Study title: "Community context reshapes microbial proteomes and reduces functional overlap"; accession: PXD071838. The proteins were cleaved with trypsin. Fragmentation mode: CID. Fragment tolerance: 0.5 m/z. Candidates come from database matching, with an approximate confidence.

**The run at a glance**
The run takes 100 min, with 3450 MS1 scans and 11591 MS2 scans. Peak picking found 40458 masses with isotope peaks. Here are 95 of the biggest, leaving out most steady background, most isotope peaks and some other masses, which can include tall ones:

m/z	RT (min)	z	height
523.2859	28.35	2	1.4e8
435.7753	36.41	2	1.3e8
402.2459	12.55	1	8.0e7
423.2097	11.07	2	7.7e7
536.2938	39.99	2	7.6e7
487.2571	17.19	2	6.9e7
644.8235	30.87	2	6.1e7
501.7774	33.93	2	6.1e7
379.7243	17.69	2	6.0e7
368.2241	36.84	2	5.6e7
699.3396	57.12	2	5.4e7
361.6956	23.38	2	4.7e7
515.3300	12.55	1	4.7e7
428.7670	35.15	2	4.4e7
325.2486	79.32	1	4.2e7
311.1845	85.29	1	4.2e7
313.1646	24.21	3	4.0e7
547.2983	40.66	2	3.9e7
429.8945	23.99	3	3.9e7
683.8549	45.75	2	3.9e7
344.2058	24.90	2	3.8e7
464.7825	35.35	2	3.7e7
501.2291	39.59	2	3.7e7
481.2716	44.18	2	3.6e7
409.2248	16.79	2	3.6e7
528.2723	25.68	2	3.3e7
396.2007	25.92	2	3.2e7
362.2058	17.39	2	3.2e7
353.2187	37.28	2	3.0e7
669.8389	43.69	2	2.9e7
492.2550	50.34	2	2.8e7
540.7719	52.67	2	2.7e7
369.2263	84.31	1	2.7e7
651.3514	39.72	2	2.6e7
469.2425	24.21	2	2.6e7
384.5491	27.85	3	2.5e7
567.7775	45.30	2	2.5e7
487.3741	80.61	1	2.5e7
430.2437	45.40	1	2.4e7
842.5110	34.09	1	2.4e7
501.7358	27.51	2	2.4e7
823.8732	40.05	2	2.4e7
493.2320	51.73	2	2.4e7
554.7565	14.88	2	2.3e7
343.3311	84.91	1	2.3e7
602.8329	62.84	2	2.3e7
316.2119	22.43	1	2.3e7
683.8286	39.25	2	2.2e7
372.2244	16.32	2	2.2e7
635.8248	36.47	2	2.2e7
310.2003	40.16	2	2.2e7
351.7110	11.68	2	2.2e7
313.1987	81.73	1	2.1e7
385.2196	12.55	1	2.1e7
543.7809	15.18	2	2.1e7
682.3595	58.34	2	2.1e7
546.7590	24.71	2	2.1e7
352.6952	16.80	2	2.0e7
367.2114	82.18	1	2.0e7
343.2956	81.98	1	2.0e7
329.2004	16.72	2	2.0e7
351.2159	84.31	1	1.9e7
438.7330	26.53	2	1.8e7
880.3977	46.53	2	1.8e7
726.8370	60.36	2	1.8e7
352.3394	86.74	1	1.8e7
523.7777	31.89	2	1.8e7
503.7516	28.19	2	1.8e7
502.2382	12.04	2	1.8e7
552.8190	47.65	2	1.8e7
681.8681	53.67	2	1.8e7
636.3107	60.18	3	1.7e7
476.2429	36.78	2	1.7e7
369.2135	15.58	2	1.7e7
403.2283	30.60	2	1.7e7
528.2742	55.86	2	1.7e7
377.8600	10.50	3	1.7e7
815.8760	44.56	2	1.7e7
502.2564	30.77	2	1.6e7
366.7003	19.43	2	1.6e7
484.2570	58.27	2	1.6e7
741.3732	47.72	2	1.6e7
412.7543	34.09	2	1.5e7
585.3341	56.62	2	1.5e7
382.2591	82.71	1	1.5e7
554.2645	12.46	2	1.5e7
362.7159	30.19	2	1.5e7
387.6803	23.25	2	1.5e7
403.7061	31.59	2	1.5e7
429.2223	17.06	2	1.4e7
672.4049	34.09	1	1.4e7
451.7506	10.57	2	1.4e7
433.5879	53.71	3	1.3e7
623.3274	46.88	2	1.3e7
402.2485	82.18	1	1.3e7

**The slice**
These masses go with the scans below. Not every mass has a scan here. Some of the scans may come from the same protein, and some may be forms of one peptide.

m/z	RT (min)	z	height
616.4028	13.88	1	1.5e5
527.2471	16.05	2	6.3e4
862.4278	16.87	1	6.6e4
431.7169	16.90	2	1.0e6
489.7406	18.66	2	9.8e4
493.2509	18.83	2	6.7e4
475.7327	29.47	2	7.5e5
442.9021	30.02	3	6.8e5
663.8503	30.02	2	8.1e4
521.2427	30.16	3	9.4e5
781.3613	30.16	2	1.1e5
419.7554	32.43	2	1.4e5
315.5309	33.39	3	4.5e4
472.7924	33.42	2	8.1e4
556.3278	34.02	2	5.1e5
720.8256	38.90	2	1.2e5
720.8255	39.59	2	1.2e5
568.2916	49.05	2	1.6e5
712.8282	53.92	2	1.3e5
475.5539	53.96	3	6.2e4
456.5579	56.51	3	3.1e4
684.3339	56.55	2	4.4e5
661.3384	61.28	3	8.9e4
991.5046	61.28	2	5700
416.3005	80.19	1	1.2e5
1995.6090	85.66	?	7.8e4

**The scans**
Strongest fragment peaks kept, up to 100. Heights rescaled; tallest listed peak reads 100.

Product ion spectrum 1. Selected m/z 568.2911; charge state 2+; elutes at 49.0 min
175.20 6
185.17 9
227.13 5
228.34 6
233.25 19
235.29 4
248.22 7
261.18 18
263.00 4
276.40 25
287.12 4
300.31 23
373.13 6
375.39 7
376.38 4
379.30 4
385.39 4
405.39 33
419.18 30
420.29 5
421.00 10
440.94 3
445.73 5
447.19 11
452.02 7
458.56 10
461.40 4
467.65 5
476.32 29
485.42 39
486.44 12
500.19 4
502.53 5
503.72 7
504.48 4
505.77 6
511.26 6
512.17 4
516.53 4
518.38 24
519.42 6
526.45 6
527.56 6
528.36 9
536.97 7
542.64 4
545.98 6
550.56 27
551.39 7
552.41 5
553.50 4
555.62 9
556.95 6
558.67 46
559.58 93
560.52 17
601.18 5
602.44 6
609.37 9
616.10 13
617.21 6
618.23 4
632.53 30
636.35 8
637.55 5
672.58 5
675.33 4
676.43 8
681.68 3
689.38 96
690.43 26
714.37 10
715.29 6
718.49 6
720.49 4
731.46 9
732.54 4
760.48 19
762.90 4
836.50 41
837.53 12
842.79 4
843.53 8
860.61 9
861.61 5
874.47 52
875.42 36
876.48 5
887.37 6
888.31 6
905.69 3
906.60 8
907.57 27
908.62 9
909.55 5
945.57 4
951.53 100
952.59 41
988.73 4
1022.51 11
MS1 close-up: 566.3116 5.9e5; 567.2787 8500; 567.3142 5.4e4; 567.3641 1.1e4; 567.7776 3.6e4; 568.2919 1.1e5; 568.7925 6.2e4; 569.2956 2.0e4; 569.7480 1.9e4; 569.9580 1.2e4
Interpretation: LADFGNLETR
Match confidence: confident
Identified fragments:
951.53 y8
689.38 y6
559.58 parent-H2O 2+
836.50 y7
952.59 y8 isotope
405.39 y3
419.18 y7 2+ or a4
632.53 y5
476.32 y8 2+ or a5
690.43 y6 isotope
276.40 y2
518.38 y4
300.31 b3
837.53 y7 isotope
447.19 b4
1022.51 y9
714.37 b7-NH3
185.17 b2
860.61 b8
731.46 b7
843.53 b8-NH3
175.20 y1
519.42 y4 isotope
861.61 b8 isotope
732.54 b7 isotope

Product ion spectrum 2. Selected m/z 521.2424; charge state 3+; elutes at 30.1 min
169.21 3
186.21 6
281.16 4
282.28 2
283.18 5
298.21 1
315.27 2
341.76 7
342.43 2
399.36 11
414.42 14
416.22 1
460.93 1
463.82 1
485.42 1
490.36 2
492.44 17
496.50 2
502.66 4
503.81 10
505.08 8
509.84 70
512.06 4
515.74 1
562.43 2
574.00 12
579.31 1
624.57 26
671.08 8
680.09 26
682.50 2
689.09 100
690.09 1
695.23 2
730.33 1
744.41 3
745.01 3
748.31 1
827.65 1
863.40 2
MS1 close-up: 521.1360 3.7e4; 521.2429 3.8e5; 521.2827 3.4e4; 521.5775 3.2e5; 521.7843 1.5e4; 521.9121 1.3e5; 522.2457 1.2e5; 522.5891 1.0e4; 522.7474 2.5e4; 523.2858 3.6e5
Interpretation: GQETYGEDPTHISK
Match confidence: confident
Identified fragments:
689.09 y12 2+
624.57 y11 2+
680.09 y12-H2O 2+
492.44 y9 2+
574.00 y10 2+
399.36 y7 2+
341.76 y6 2+
186.21 b2
169.21 b2-NH3

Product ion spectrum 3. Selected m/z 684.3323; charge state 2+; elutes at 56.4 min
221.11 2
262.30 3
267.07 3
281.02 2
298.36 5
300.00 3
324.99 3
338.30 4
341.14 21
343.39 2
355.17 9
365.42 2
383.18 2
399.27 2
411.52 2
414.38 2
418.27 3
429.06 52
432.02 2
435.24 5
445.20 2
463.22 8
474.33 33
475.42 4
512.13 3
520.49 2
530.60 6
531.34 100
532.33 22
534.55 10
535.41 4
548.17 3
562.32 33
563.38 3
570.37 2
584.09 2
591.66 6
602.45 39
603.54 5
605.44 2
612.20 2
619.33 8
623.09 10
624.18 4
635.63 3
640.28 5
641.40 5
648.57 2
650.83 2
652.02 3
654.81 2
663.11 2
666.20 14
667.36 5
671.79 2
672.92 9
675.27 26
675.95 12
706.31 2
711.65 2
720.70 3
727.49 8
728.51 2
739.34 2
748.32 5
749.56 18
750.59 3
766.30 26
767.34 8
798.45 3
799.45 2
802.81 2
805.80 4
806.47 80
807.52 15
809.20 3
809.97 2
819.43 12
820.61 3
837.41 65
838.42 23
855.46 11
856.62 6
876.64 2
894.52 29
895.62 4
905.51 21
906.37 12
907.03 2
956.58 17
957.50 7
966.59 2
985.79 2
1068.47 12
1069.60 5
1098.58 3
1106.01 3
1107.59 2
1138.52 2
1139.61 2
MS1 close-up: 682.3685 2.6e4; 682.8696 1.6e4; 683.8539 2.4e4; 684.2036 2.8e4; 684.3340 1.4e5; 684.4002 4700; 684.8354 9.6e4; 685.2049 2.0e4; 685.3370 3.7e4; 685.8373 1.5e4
Interpretation: ADIYVGFAGPDSR
Match confidence: confident
Identified fragments:
531.34 y5
806.47 y8
837.41 b8
602.45 y6
562.32 b5
474.33 y4
894.52 b9
766.30 b7
675.27 parent-H2O 2+
838.42 b8 isotope
532.33 y5 isotope
905.51 y9
749.56 y7
807.52 y8 isotope
906.37 y9 isotope
819.43 b8-H2O
1068.47 y10
767.34 b7 isotope
619.33 b6
463.22 b4
1069.60 y10 isotope
435.24 a4
603.54 y6 isotope
895.62 b9 isotope
475.42 y4 isotope
563.38 b5 isotope
820.61 b8-H2O isotope
262.30 y2
750.59 y7 isotope

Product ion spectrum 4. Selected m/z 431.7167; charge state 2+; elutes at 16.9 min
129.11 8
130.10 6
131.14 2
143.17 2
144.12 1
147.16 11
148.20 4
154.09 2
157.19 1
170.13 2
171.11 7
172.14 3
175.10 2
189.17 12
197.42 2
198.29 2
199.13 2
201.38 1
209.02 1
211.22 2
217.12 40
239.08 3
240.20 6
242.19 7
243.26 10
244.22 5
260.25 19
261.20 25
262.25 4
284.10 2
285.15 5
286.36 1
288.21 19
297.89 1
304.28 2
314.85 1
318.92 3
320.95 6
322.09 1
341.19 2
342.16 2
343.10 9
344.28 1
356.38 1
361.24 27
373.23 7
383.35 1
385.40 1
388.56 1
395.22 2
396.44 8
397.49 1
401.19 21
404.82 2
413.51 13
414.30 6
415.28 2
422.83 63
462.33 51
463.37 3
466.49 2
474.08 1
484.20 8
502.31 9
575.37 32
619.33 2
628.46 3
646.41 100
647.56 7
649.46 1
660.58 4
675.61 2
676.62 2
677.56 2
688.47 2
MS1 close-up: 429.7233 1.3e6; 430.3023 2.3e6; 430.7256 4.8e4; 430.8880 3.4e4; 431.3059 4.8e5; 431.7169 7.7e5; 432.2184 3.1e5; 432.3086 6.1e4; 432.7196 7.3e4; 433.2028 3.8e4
Interpretation: SEALTGER
Match confidence: confident
Identified fragments:
646.41 y6
422.83 parent-H2O 2+
462.33 y4
217.12 b2
575.37 y5
361.24 y3
401.19 b4
288.21 b3
260.25 a3
189.17 a2
502.31 b5
484.20 b5-H2O
647.56 y6 isotope
373.23 a4
628.46 y6-H2O
463.37 y4 isotope
304.28 y2

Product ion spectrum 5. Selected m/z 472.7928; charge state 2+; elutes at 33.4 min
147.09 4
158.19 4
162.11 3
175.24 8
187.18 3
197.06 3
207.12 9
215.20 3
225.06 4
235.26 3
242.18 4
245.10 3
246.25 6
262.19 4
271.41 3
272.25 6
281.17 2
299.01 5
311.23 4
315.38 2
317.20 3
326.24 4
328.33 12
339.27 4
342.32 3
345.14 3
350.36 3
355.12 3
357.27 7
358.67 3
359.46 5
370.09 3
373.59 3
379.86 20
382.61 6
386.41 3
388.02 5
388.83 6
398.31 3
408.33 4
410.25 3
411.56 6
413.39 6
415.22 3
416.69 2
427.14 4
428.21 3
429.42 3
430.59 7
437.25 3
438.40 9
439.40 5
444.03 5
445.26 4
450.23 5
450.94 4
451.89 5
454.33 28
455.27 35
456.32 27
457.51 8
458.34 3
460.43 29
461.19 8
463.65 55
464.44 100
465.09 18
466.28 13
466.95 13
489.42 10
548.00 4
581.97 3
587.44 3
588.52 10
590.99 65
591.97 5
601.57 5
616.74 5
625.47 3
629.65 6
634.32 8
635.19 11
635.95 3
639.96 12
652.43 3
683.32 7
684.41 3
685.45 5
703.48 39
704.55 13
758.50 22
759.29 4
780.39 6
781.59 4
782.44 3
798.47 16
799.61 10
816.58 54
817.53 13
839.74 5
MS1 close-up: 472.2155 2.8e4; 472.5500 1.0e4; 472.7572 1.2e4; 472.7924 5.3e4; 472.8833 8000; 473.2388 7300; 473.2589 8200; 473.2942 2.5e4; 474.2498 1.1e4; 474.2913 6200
Interpretation: KLDVTGALK
Match confidence: probable
Identified fragments:
463.65 parent-H2O 2+
816.58 y8
703.48 y7
798.47 b8
817.53 y8 isotope
704.55 y7 isotope
489.42 y5
799.61 b8 isotope
588.52 y6
438.40 b4-H2O
357.27 b3
147.09 y1
339.27 b3-H2O

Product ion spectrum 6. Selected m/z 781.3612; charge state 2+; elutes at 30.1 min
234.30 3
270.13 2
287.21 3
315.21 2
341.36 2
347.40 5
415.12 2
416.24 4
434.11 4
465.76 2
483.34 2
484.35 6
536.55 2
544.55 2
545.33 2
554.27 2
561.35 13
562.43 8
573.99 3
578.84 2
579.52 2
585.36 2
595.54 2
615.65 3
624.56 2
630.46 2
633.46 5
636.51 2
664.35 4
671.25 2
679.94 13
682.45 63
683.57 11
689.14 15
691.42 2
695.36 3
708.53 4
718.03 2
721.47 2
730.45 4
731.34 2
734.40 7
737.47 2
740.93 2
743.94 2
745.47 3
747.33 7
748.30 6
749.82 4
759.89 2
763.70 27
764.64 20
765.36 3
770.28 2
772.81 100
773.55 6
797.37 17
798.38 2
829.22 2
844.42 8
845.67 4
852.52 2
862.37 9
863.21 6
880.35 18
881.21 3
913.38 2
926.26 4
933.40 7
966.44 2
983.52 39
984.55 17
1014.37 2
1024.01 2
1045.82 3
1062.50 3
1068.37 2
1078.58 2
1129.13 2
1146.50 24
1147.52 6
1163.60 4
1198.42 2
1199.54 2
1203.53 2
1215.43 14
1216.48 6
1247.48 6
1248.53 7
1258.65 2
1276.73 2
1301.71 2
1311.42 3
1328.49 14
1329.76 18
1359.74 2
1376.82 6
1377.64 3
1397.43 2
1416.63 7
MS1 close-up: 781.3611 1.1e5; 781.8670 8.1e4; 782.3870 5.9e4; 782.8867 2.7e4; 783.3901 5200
Interpretation: GQETYGEDPTHISK
Match confidence: confident
Identified fragments:
772.81 parent-H2O 2+
682.45 y6
983.52 y9
1146.50 y10
880.35 b8
797.37 y7
984.55 y9 isotope
689.14 y12 2+
1215.43 b11
1328.49 b12
679.94 y12-H2O 2+
683.57 y6 isotope
862.37 b8-H2O
747.33 b7-H2O
1147.52 y10 isotope
484.35 y4
1216.48 b11 isotope
1247.48 y11
416.24 b4
664.35 y6-H2O
287.21 a3
1311.42 b12-NH3
881.21 b8 isotope
765.36 b7
1198.42 b11-NH3
315.21 b3
798.38 y7 isotope

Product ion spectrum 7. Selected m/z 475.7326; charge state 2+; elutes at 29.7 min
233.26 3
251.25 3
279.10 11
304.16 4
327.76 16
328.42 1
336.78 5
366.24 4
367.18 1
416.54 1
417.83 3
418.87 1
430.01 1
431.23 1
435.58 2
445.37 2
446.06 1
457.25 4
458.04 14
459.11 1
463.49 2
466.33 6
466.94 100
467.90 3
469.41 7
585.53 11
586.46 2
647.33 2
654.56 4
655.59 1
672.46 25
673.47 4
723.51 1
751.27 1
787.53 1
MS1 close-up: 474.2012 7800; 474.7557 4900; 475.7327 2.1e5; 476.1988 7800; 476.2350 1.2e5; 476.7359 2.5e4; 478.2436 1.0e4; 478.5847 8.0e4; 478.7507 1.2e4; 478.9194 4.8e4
Interpretation: YDSPAIER
Match confidence: confident
Identified fragments:
466.94 parent-H2O 2+
672.46 y6
327.76 y6-H2O 2+
279.10 b2
585.53 y5
336.78 y6 2+
304.16 y2
673.47 y6 isotope
366.24 b3
654.56 y6-H2O
251.25 a2
647.33 b6
586.46 y5 isotope
655.59 y6-H2O isotope

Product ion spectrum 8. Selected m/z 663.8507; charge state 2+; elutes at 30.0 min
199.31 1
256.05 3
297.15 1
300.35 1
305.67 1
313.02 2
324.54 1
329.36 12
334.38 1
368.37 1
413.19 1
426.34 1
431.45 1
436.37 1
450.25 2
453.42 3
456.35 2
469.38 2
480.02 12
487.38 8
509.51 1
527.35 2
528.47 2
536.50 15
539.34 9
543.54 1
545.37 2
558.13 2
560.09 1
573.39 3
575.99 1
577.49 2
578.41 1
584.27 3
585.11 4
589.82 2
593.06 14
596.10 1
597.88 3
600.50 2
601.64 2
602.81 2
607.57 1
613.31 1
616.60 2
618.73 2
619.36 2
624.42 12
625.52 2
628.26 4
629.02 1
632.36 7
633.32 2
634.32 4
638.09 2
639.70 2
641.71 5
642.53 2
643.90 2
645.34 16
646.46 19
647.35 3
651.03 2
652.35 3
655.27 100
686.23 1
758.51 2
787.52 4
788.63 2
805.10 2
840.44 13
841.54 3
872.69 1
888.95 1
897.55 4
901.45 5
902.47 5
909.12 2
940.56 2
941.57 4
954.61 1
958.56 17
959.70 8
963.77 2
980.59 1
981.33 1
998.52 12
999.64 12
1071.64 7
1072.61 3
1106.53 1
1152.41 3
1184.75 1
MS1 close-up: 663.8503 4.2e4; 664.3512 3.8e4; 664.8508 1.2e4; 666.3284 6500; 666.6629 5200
Interpretation: AALIGNYHGTPGR
Match confidence: confident
Identified fragments:
655.27 parent-H2O 2+
958.56 y9
536.50 y10 2+
593.06 y11 2+
840.44 b8
998.52 b10
480.02 y9 2+
329.36 y3
624.42 y6
539.34 b11-H2O 2+
959.70 y9 isotope
487.38 y5
1071.64 y10
901.45 y8
787.52 y7
941.57 y9-NH3
897.55 b9
841.54 b8 isotope
1072.61 y10 isotope
625.52 y6 isotope
469.38 y5-H2O
788.63 y7 isotope

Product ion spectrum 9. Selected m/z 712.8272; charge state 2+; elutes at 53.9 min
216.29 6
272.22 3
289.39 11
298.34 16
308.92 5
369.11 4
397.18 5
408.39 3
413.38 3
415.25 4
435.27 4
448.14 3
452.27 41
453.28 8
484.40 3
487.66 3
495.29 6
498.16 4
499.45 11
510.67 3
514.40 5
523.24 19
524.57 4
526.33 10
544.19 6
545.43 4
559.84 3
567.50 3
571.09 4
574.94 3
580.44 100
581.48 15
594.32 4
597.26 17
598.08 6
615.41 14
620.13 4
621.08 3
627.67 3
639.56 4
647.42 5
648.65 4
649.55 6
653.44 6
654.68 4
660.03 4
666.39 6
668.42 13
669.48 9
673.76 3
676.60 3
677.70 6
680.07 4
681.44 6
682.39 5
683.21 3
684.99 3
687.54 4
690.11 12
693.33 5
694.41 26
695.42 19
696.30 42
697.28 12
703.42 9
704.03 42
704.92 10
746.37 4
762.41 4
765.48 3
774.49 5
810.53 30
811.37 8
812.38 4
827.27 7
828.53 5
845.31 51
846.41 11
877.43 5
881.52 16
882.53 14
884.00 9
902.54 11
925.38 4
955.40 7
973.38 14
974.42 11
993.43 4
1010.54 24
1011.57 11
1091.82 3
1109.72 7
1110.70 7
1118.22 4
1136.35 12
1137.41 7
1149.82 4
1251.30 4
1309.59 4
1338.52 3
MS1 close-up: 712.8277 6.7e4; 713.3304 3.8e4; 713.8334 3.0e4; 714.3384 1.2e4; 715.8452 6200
Interpretation: EADVEAVMGAYNR
Match confidence: probable
Lower-ranked matches: EGEVEAVMGAYNR [unlikely]
Identified fragments (top candidate):
580.44 y5
845.31 b8
704.03 parent-H2O 2+
696.30 b7-H2O
452.27 y3
810.53 y7
694.41 y6-NH3
1010.54 y9
523.24 y4
597.26 b6-H2O
881.52 y8
298.34 b3-H2O
581.48 y5 isotope
973.38 b10
615.41 b6
1136.35 b11
697.28 b7-H2O isotope
902.54 b9
289.39 y2
1011.57 y9 isotope
846.41 b8 isotope
526.33 b5-H2O
453.28 y3 isotope
811.37 y7 isotope
1109.72 y10
1137.41 b11 isotope
955.40 b10-H2O
598.08 b6-H2O isotope
544.19 b5
397.18 b4-H2O
415.25 b4
435.27 y3-NH3
272.22 y2-NH3

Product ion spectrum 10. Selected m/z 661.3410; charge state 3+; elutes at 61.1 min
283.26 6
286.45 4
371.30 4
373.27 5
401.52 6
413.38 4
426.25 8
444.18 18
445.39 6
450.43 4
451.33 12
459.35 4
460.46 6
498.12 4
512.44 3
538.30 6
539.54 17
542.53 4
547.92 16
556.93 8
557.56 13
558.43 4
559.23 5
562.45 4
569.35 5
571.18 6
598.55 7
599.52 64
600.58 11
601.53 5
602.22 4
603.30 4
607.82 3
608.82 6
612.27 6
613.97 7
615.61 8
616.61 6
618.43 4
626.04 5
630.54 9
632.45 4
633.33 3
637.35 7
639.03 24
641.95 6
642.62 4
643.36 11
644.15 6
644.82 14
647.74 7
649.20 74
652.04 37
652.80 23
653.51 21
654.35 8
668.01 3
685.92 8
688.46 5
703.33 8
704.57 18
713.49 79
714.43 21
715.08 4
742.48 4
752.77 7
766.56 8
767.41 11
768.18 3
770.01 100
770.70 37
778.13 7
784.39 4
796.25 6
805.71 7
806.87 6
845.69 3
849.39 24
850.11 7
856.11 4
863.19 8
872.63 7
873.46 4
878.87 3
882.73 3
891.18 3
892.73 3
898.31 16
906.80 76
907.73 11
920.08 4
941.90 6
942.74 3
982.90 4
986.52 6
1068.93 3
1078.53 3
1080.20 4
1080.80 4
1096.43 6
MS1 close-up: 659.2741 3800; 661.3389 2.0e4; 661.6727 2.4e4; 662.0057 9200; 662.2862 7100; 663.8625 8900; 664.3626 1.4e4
Interpretation: VADSALEVPNAHLVDFER
Match confidence: confident
Identified fragments:
770.01 y13 2+
713.49 y12 2+
906.80 y16 2+
649.20 y11 2+
599.52 y10 2+
849.39 y15 2+
444.18 b5
704.57 y12-H2O 2+
557.56 b6
451.33 y3
767.41 b8-H2O
766.56 b15 2+
426.25 b5-H2O
986.52 y8
373.27 b4
558.43 b6 isotope

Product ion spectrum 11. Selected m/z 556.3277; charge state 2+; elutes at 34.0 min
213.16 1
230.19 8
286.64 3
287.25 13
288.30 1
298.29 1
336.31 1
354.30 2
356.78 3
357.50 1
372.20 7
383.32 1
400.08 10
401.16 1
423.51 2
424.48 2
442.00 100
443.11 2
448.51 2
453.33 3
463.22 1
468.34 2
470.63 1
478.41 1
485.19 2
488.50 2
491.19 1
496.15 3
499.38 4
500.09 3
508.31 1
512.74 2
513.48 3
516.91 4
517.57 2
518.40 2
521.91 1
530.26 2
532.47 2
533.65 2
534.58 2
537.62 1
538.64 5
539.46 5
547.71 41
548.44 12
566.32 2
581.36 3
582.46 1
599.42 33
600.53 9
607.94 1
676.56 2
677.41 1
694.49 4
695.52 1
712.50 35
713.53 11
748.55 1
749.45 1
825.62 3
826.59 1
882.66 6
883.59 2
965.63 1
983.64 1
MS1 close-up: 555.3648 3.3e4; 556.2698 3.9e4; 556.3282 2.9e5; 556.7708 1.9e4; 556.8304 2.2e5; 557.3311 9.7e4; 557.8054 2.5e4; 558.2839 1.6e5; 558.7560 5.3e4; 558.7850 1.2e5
Interpretation: NDGILPLNKK
Match confidence: confident
Identified fragments:
442.00 y8 2+
547.71 parent-H2O 2+
712.50 y6
599.42 y5
287.25 b3
713.53 y6 isotope
400.08 b4
600.53 y5 isotope
230.19 b2
882.66 y8
499.38 y9 2+
694.49 y6-H2O
513.48 b5
825.62 y7
496.15 b5-NH3
581.36 y5-H2O
356.78 y6 2+
883.59 y8 isotope
401.16 b4 isotope
826.59 y7 isotope

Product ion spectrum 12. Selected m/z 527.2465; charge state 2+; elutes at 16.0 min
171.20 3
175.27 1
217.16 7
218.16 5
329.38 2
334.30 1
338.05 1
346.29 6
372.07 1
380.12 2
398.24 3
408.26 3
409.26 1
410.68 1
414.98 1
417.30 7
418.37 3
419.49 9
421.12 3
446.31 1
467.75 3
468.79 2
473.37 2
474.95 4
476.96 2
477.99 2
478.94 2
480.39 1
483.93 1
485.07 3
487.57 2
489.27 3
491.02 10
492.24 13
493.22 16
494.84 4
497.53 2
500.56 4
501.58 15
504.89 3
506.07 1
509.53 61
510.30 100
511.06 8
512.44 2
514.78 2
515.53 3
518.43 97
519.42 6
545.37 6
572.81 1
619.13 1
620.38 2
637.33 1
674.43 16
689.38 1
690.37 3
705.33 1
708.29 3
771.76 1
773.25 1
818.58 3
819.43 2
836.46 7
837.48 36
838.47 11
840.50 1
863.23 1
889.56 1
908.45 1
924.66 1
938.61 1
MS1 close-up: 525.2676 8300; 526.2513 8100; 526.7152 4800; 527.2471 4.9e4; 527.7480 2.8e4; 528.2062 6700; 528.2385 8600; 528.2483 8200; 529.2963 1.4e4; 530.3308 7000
Interpretation: TDYEQAQAK
Match confidence: confident
Identified fragments:
518.43 parent-H2O 2+
837.48 y7
674.43 y6
492.24 b4-NH3
838.47 y7 isotope
419.49 y7 2+
217.16 b2
417.30 y4
836.46 b7
346.29 y3
545.37 y5
690.37 b6-H2O
708.29 b6
620.38 b5-NH3
476.96 y8 2+
380.12 b3

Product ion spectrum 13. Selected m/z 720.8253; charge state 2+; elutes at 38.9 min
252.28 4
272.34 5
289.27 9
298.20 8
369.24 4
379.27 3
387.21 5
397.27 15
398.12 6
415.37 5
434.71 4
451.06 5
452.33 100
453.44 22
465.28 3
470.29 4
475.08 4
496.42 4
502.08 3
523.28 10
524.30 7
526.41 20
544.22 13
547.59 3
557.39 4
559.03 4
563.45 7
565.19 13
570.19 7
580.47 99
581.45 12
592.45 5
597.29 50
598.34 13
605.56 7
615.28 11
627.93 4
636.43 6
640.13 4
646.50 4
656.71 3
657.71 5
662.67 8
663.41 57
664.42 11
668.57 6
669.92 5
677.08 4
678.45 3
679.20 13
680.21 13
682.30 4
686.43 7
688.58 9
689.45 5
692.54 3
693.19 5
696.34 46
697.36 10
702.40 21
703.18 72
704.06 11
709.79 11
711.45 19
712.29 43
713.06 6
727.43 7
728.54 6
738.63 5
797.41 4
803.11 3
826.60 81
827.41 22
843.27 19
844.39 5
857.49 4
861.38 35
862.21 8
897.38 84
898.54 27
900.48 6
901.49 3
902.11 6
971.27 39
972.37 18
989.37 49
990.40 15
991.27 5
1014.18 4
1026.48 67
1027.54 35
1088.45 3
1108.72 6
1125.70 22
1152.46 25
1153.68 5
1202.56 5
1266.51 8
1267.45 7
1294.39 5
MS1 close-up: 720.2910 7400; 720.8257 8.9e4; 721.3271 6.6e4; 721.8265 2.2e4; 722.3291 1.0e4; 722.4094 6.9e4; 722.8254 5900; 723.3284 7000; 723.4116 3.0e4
Against scan 9, this peptide measures about 16.00 Da heavier. Recurring here: that scan's b4, b5, b6, y2, y3, y4 and y5. Shifted by that mass: scan 9's b8 to 861.38, b10 to 989.37, b11 to 1152.46, y7 to 826.60, y8 to 897.38.
Interpretation: EADVEAVM[Oxidation]GAYNR
Match confidence: possible
Lower-ranked matches: EGEVEAVM[Oxidation]GAYNR [unlikely]
Identified fragments (top candidate):
452.33 y3
580.47 y5
897.38 y8
826.60 y7
1026.48 y9
597.29 b6-H2O
989.37 b10
696.34 b7-H2O
712.29 parent-H2O 2+
1027.54 y9 isotope
861.38 b8
898.54 y8 isotope
1152.46 b11
453.44 y3 isotope
1125.70 y10
827.41 y7 isotope
526.41 b5-H2O
843.27 b8-H2O
990.40 b10 isotope
397.27 b4-H2O
544.22 b5
598.34 b6-H2O isotope
581.45 y5 isotope
615.28 b6
697.36 b7-H2O isotope
523.28 y4
289.27 y2
298.20 b3-H2O
1266.51 b12
862.21 b8 isotope
727.43 y6
1267.45 b12 isotope
900.48 b9-H2O
415.37 b4
844.39 b8-H2O isotope
387.21 a4
901.49 b9-H2O isotope

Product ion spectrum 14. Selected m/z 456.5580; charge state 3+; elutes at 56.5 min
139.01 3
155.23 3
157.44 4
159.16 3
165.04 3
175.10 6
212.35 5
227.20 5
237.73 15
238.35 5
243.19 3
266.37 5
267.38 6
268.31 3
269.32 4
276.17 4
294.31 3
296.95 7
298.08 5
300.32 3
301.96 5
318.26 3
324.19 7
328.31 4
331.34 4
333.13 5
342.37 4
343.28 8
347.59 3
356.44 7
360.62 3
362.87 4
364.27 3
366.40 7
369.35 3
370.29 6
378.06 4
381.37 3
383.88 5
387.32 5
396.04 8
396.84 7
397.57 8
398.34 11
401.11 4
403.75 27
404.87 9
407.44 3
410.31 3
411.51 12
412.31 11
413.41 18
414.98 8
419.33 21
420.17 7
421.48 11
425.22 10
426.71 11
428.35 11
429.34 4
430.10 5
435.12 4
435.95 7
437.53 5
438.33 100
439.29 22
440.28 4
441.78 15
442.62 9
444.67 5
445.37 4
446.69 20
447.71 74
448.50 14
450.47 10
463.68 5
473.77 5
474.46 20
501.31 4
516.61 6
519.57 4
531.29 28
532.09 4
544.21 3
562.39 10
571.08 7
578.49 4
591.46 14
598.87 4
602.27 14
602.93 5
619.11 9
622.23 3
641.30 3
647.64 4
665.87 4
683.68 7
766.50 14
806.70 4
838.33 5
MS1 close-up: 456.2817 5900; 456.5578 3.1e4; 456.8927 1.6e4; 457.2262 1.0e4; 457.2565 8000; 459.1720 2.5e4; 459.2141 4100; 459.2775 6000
Same neutral mass as scan 3, at another charge and at about the same time. The peaks in common include that scan's b5, b7, y4, y5 and y6.
Interpretation: ADIYVGFAGPDSR
Match confidence: confident
Identified fragments:
447.71 b9 2+
531.29 y5
403.75 y8 2+
419.33 b8 2+
474.46 y4
237.73 y4 2+
602.27 y6
591.46 y11 2+
766.50 b7
562.39 b5
532.09 y5 isotope
159.16 a2
300.32 b3

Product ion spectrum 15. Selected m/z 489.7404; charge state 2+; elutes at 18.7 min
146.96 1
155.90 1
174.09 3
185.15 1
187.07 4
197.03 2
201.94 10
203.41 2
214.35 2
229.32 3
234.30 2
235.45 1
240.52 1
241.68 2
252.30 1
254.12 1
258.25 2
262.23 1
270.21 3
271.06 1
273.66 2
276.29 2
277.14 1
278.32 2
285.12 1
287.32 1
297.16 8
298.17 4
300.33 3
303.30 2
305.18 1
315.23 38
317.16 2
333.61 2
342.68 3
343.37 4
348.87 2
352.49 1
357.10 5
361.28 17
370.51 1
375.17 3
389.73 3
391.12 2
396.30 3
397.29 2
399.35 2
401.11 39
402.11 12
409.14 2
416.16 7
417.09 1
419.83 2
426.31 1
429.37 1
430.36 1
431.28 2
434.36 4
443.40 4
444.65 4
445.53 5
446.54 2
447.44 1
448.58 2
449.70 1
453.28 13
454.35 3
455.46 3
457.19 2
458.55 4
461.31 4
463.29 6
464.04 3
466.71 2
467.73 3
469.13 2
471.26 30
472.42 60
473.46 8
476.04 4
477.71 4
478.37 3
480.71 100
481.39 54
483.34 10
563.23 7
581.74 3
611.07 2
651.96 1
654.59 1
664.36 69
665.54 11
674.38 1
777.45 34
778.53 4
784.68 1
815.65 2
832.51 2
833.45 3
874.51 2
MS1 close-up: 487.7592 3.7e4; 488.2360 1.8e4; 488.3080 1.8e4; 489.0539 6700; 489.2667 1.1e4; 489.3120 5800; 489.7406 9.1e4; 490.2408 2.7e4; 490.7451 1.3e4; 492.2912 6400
Interpretation: NSITEEASK
Match confidence: confident
Identified fragments:
480.71 parent-H2O 2+
664.36 y6
315.23 b3
777.45 y7
665.54 y6 isotope
201.94 b2
297.16 b3-H2O
563.23 y5
434.36 y4
778.53 y7 isotope
174.09 a2
832.51 b8

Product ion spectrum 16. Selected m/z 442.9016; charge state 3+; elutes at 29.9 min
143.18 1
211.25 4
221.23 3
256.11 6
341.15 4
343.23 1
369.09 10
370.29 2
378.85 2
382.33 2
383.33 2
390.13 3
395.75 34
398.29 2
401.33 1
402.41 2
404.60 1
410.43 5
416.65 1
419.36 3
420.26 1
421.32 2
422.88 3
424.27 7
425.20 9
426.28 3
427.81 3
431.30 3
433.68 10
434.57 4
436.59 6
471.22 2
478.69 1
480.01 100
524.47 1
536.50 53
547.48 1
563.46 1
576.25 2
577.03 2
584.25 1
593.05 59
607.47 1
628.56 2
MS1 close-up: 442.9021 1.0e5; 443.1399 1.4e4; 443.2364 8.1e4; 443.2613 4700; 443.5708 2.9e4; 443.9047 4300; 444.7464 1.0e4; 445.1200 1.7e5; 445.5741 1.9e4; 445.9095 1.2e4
Same neutral mass as scan 8, at another charge and at about the same time. The peaks in common include that scan's y9 2+, y10 2+ and y11 2+.
Interpretation: AALIGNYHGTPGR
Match confidence: probable
Identified fragments:
480.01 y9 2+
593.05 y11 2+
536.50 y10 2+
395.75 y11 3+
369.09 b4
256.11 b3
628.56 y12 2+

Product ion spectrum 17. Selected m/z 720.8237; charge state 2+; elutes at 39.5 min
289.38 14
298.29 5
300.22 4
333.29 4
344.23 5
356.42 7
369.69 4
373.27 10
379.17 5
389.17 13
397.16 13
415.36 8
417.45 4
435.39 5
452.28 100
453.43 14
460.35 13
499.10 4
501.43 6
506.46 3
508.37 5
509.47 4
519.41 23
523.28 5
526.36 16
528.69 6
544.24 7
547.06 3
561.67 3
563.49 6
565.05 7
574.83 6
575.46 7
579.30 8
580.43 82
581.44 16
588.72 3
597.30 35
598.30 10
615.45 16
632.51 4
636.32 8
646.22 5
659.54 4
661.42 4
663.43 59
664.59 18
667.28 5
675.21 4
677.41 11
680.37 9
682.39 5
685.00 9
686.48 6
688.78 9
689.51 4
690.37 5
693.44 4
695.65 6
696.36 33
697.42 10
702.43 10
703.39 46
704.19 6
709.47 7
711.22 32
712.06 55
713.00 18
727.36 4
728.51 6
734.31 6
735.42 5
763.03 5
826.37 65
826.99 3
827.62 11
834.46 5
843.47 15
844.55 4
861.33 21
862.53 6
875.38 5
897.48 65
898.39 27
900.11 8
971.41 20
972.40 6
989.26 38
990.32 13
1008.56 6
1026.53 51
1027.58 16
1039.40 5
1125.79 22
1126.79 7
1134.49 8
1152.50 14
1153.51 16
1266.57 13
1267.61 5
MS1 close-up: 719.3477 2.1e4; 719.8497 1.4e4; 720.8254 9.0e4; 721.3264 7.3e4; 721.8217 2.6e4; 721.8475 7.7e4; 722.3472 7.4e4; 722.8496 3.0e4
Relative to scan 9, this peptide measures about 15.99 Da heavier. The peaks in common include that scan's b4, b5, b6, y2, y3, y4 and y5. Moved by the same mass: scan 9's b8 to 861.33, b10 to 989.26, b11 to 1152.50, y7 to 826.37, y8 to 897.48.
Interpretation: EADVEAVM[Oxidation]GAYNR
Match confidence: likely
Lower-ranked matches: EGEVEAVM[Oxidation]GAYNR [unlikely]
Identified fragments (top candidate):
452.28 y3
580.43 y5
897.48 y8
826.37 y7
712.06 parent-H2O 2+
1026.53 y9
989.26 b10
597.30 b6-H2O
696.36 b7-H2O
898.39 y8 isotope
1125.79 y10
861.33 b8
971.41 b10-H2O
526.36 b5-H2O
1027.58 y9 isotope
615.45 b6
581.44 y5 isotope
843.47 b8-H2O
1152.50 b11
289.38 y2
453.43 y3 isotope
1266.57 b12
397.16 b4-H2O
990.32 b10 isotope
598.30 b6-H2O isotope
697.42 b7-H2O isotope
1134.49 b11-H2O
415.36 b4
1126.79 y10 isotope
544.24 b5
972.40 b10-H2O isotope
1008.56 y9-H2O
1267.61 b12 isotope
298.29 b3-H2O
523.28 y4
844.55 b8-H2O isotope
727.36 y6

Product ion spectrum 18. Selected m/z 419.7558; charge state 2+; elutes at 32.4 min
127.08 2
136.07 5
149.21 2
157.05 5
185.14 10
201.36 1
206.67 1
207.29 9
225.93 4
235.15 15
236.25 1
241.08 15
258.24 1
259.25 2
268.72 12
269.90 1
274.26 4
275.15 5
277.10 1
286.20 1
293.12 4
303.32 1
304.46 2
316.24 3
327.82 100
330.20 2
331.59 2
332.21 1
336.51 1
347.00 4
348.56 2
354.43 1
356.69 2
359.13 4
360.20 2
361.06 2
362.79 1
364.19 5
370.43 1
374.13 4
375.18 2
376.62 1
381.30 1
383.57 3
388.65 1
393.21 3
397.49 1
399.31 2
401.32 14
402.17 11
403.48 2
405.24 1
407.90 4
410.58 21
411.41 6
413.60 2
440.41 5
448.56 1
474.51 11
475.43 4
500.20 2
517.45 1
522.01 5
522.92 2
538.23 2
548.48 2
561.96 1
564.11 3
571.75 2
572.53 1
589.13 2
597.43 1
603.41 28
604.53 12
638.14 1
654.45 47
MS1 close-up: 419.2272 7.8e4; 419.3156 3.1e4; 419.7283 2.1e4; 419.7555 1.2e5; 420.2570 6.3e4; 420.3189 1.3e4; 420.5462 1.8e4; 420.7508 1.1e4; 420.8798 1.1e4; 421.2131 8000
Interpretation: unassigned

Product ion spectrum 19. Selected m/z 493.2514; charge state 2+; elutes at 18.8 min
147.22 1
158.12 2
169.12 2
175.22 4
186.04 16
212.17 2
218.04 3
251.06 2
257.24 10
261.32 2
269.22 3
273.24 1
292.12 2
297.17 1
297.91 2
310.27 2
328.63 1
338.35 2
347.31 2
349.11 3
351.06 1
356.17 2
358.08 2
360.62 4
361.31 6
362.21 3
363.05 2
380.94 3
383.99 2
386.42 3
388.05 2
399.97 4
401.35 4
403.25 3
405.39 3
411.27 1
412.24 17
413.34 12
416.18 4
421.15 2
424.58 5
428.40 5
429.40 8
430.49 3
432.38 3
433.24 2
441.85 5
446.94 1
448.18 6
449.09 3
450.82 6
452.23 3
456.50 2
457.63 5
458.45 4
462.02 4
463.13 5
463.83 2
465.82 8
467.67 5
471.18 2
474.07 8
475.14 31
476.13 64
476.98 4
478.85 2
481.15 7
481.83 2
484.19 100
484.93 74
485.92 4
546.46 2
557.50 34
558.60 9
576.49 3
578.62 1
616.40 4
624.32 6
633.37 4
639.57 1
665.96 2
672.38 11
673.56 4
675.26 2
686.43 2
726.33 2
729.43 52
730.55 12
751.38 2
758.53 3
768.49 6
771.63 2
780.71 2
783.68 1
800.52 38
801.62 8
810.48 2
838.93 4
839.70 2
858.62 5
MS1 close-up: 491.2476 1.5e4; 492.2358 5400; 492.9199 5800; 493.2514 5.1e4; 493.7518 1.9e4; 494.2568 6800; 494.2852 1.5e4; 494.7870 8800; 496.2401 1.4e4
Interpretation: ANAGDPEIAK
Match confidence: confident
Identified fragments:
484.19 parent-H2O 2+
729.43 y7
800.52 y8
557.50 y5
412.24 b5-NH3
186.04 b2
730.55 y7 isotope
672.38 y6
257.24 b3
558.60 y5 isotope
429.40 b5
801.62 y8 isotope
768.49 b8
673.56 y6 isotope
430.49 b5 isotope
158.12 a2
751.38 b8-NH3

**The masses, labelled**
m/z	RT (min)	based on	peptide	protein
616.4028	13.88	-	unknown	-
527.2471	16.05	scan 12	TDYEQAQAK	Multidrug efflux pump subunit AcrA (Membrane-fusion protein) (A0A1M5T5S8)
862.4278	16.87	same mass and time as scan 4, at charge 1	SEALTGER	Beta-glucosidase (A0A1M5WEZ6)
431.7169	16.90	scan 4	SEALTGER	Beta-glucosidase (A0A1M5WEZ6)
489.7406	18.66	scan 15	NSITEEASK	Sugar (Pentulose or hexulose) kinase (A0A1M5V5E9)
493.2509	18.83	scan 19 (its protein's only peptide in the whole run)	ANAGDPEIAK	D-3-phosphoglycerate dehydrogenase (A0A1M5SUT6) (rests on one peptide)
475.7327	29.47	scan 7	YDSPAIER	Beta-glucosidase (A0A1M5WEZ6)
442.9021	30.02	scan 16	AALIGNYHGTPGR	Beta-glucosidase (A0A1M5WEZ6)
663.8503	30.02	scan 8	AALIGNYHGTPGR	Beta-glucosidase (A0A1M5WEZ6)
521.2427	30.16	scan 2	GQETYGEDPTHISK	Beta-glucosidase (A0A1M5WEZ6)
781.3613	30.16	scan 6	GQETYGEDPTHISK	Beta-glucosidase (A0A1M5WEZ6)
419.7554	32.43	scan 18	unknown	-
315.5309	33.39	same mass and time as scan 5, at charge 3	KLDVTGALK	Sugar (Pentulose or hexulose) kinase (A0A1M5V5E9)
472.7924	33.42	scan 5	KLDVTGALK	Sugar (Pentulose or hexulose) kinase (A0A1M5V5E9)
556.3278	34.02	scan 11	NDGILPLNKK	Beta-glucosidase (A0A1M5WEZ6)
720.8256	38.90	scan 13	EADVEAVM[Oxidation]GAYNR (uncertain)	-
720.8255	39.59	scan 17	EADVEAVM[Oxidation]GAYNR (uncertain)	-
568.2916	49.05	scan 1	LADFGNLETR	Multidrug efflux pump subunit AcrA (Membrane-fusion protein) (A0A1M5T5S8)
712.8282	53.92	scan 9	EADVEAVMGAYNR	-
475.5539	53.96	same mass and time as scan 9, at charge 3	EADVEAVMGAYNR	-
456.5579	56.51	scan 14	ADIYVGFAGPDSR	Beta-glucosidase (A0A1M5WEZ6)
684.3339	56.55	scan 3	ADIYVGFAGPDSR	Beta-glucosidase (A0A1M5WEZ6)
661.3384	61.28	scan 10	VADSALEVPNAHLVDFER	Beta-glucosidase (A0A1M5WEZ6)
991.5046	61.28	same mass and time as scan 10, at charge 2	VADSALEVPNAHLVDFER	Beta-glucosidase (A0A1M5WEZ6)
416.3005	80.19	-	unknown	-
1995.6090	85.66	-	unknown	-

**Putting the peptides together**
- Scans 1 and 12: 2 peptides of Multidrug efflux pump subunit AcrA (Membrane-fusion protein) (SAMN02745229_00488, A0A1M5T5S8, Butyrivibrio fibrisolvens). These scans cover residues 403-412 and 460-468 of its 674 residues.
- Scans 2, 3, 4, 6, 7, 8, 10, 11, 14 and 16: 7 peptides of Beta-glucosidase (SAMN02745229_01025, A0A1M5WEZ6, Butyrivibrio fibrisolvens). These scans cover residues 28-35, 123-136, 345-354, 370-382, 621-638 and 674-694 of its 702 residues.
- Scans 5 and 15: 2 peptides of Sugar (Pentulose or hexulose) kinase (SAMN02745229_00879, A0A1M5V5E9, Butyrivibrio fibrisolvens). These scans cover residues 113-121 and 237-245 of its 530 residues.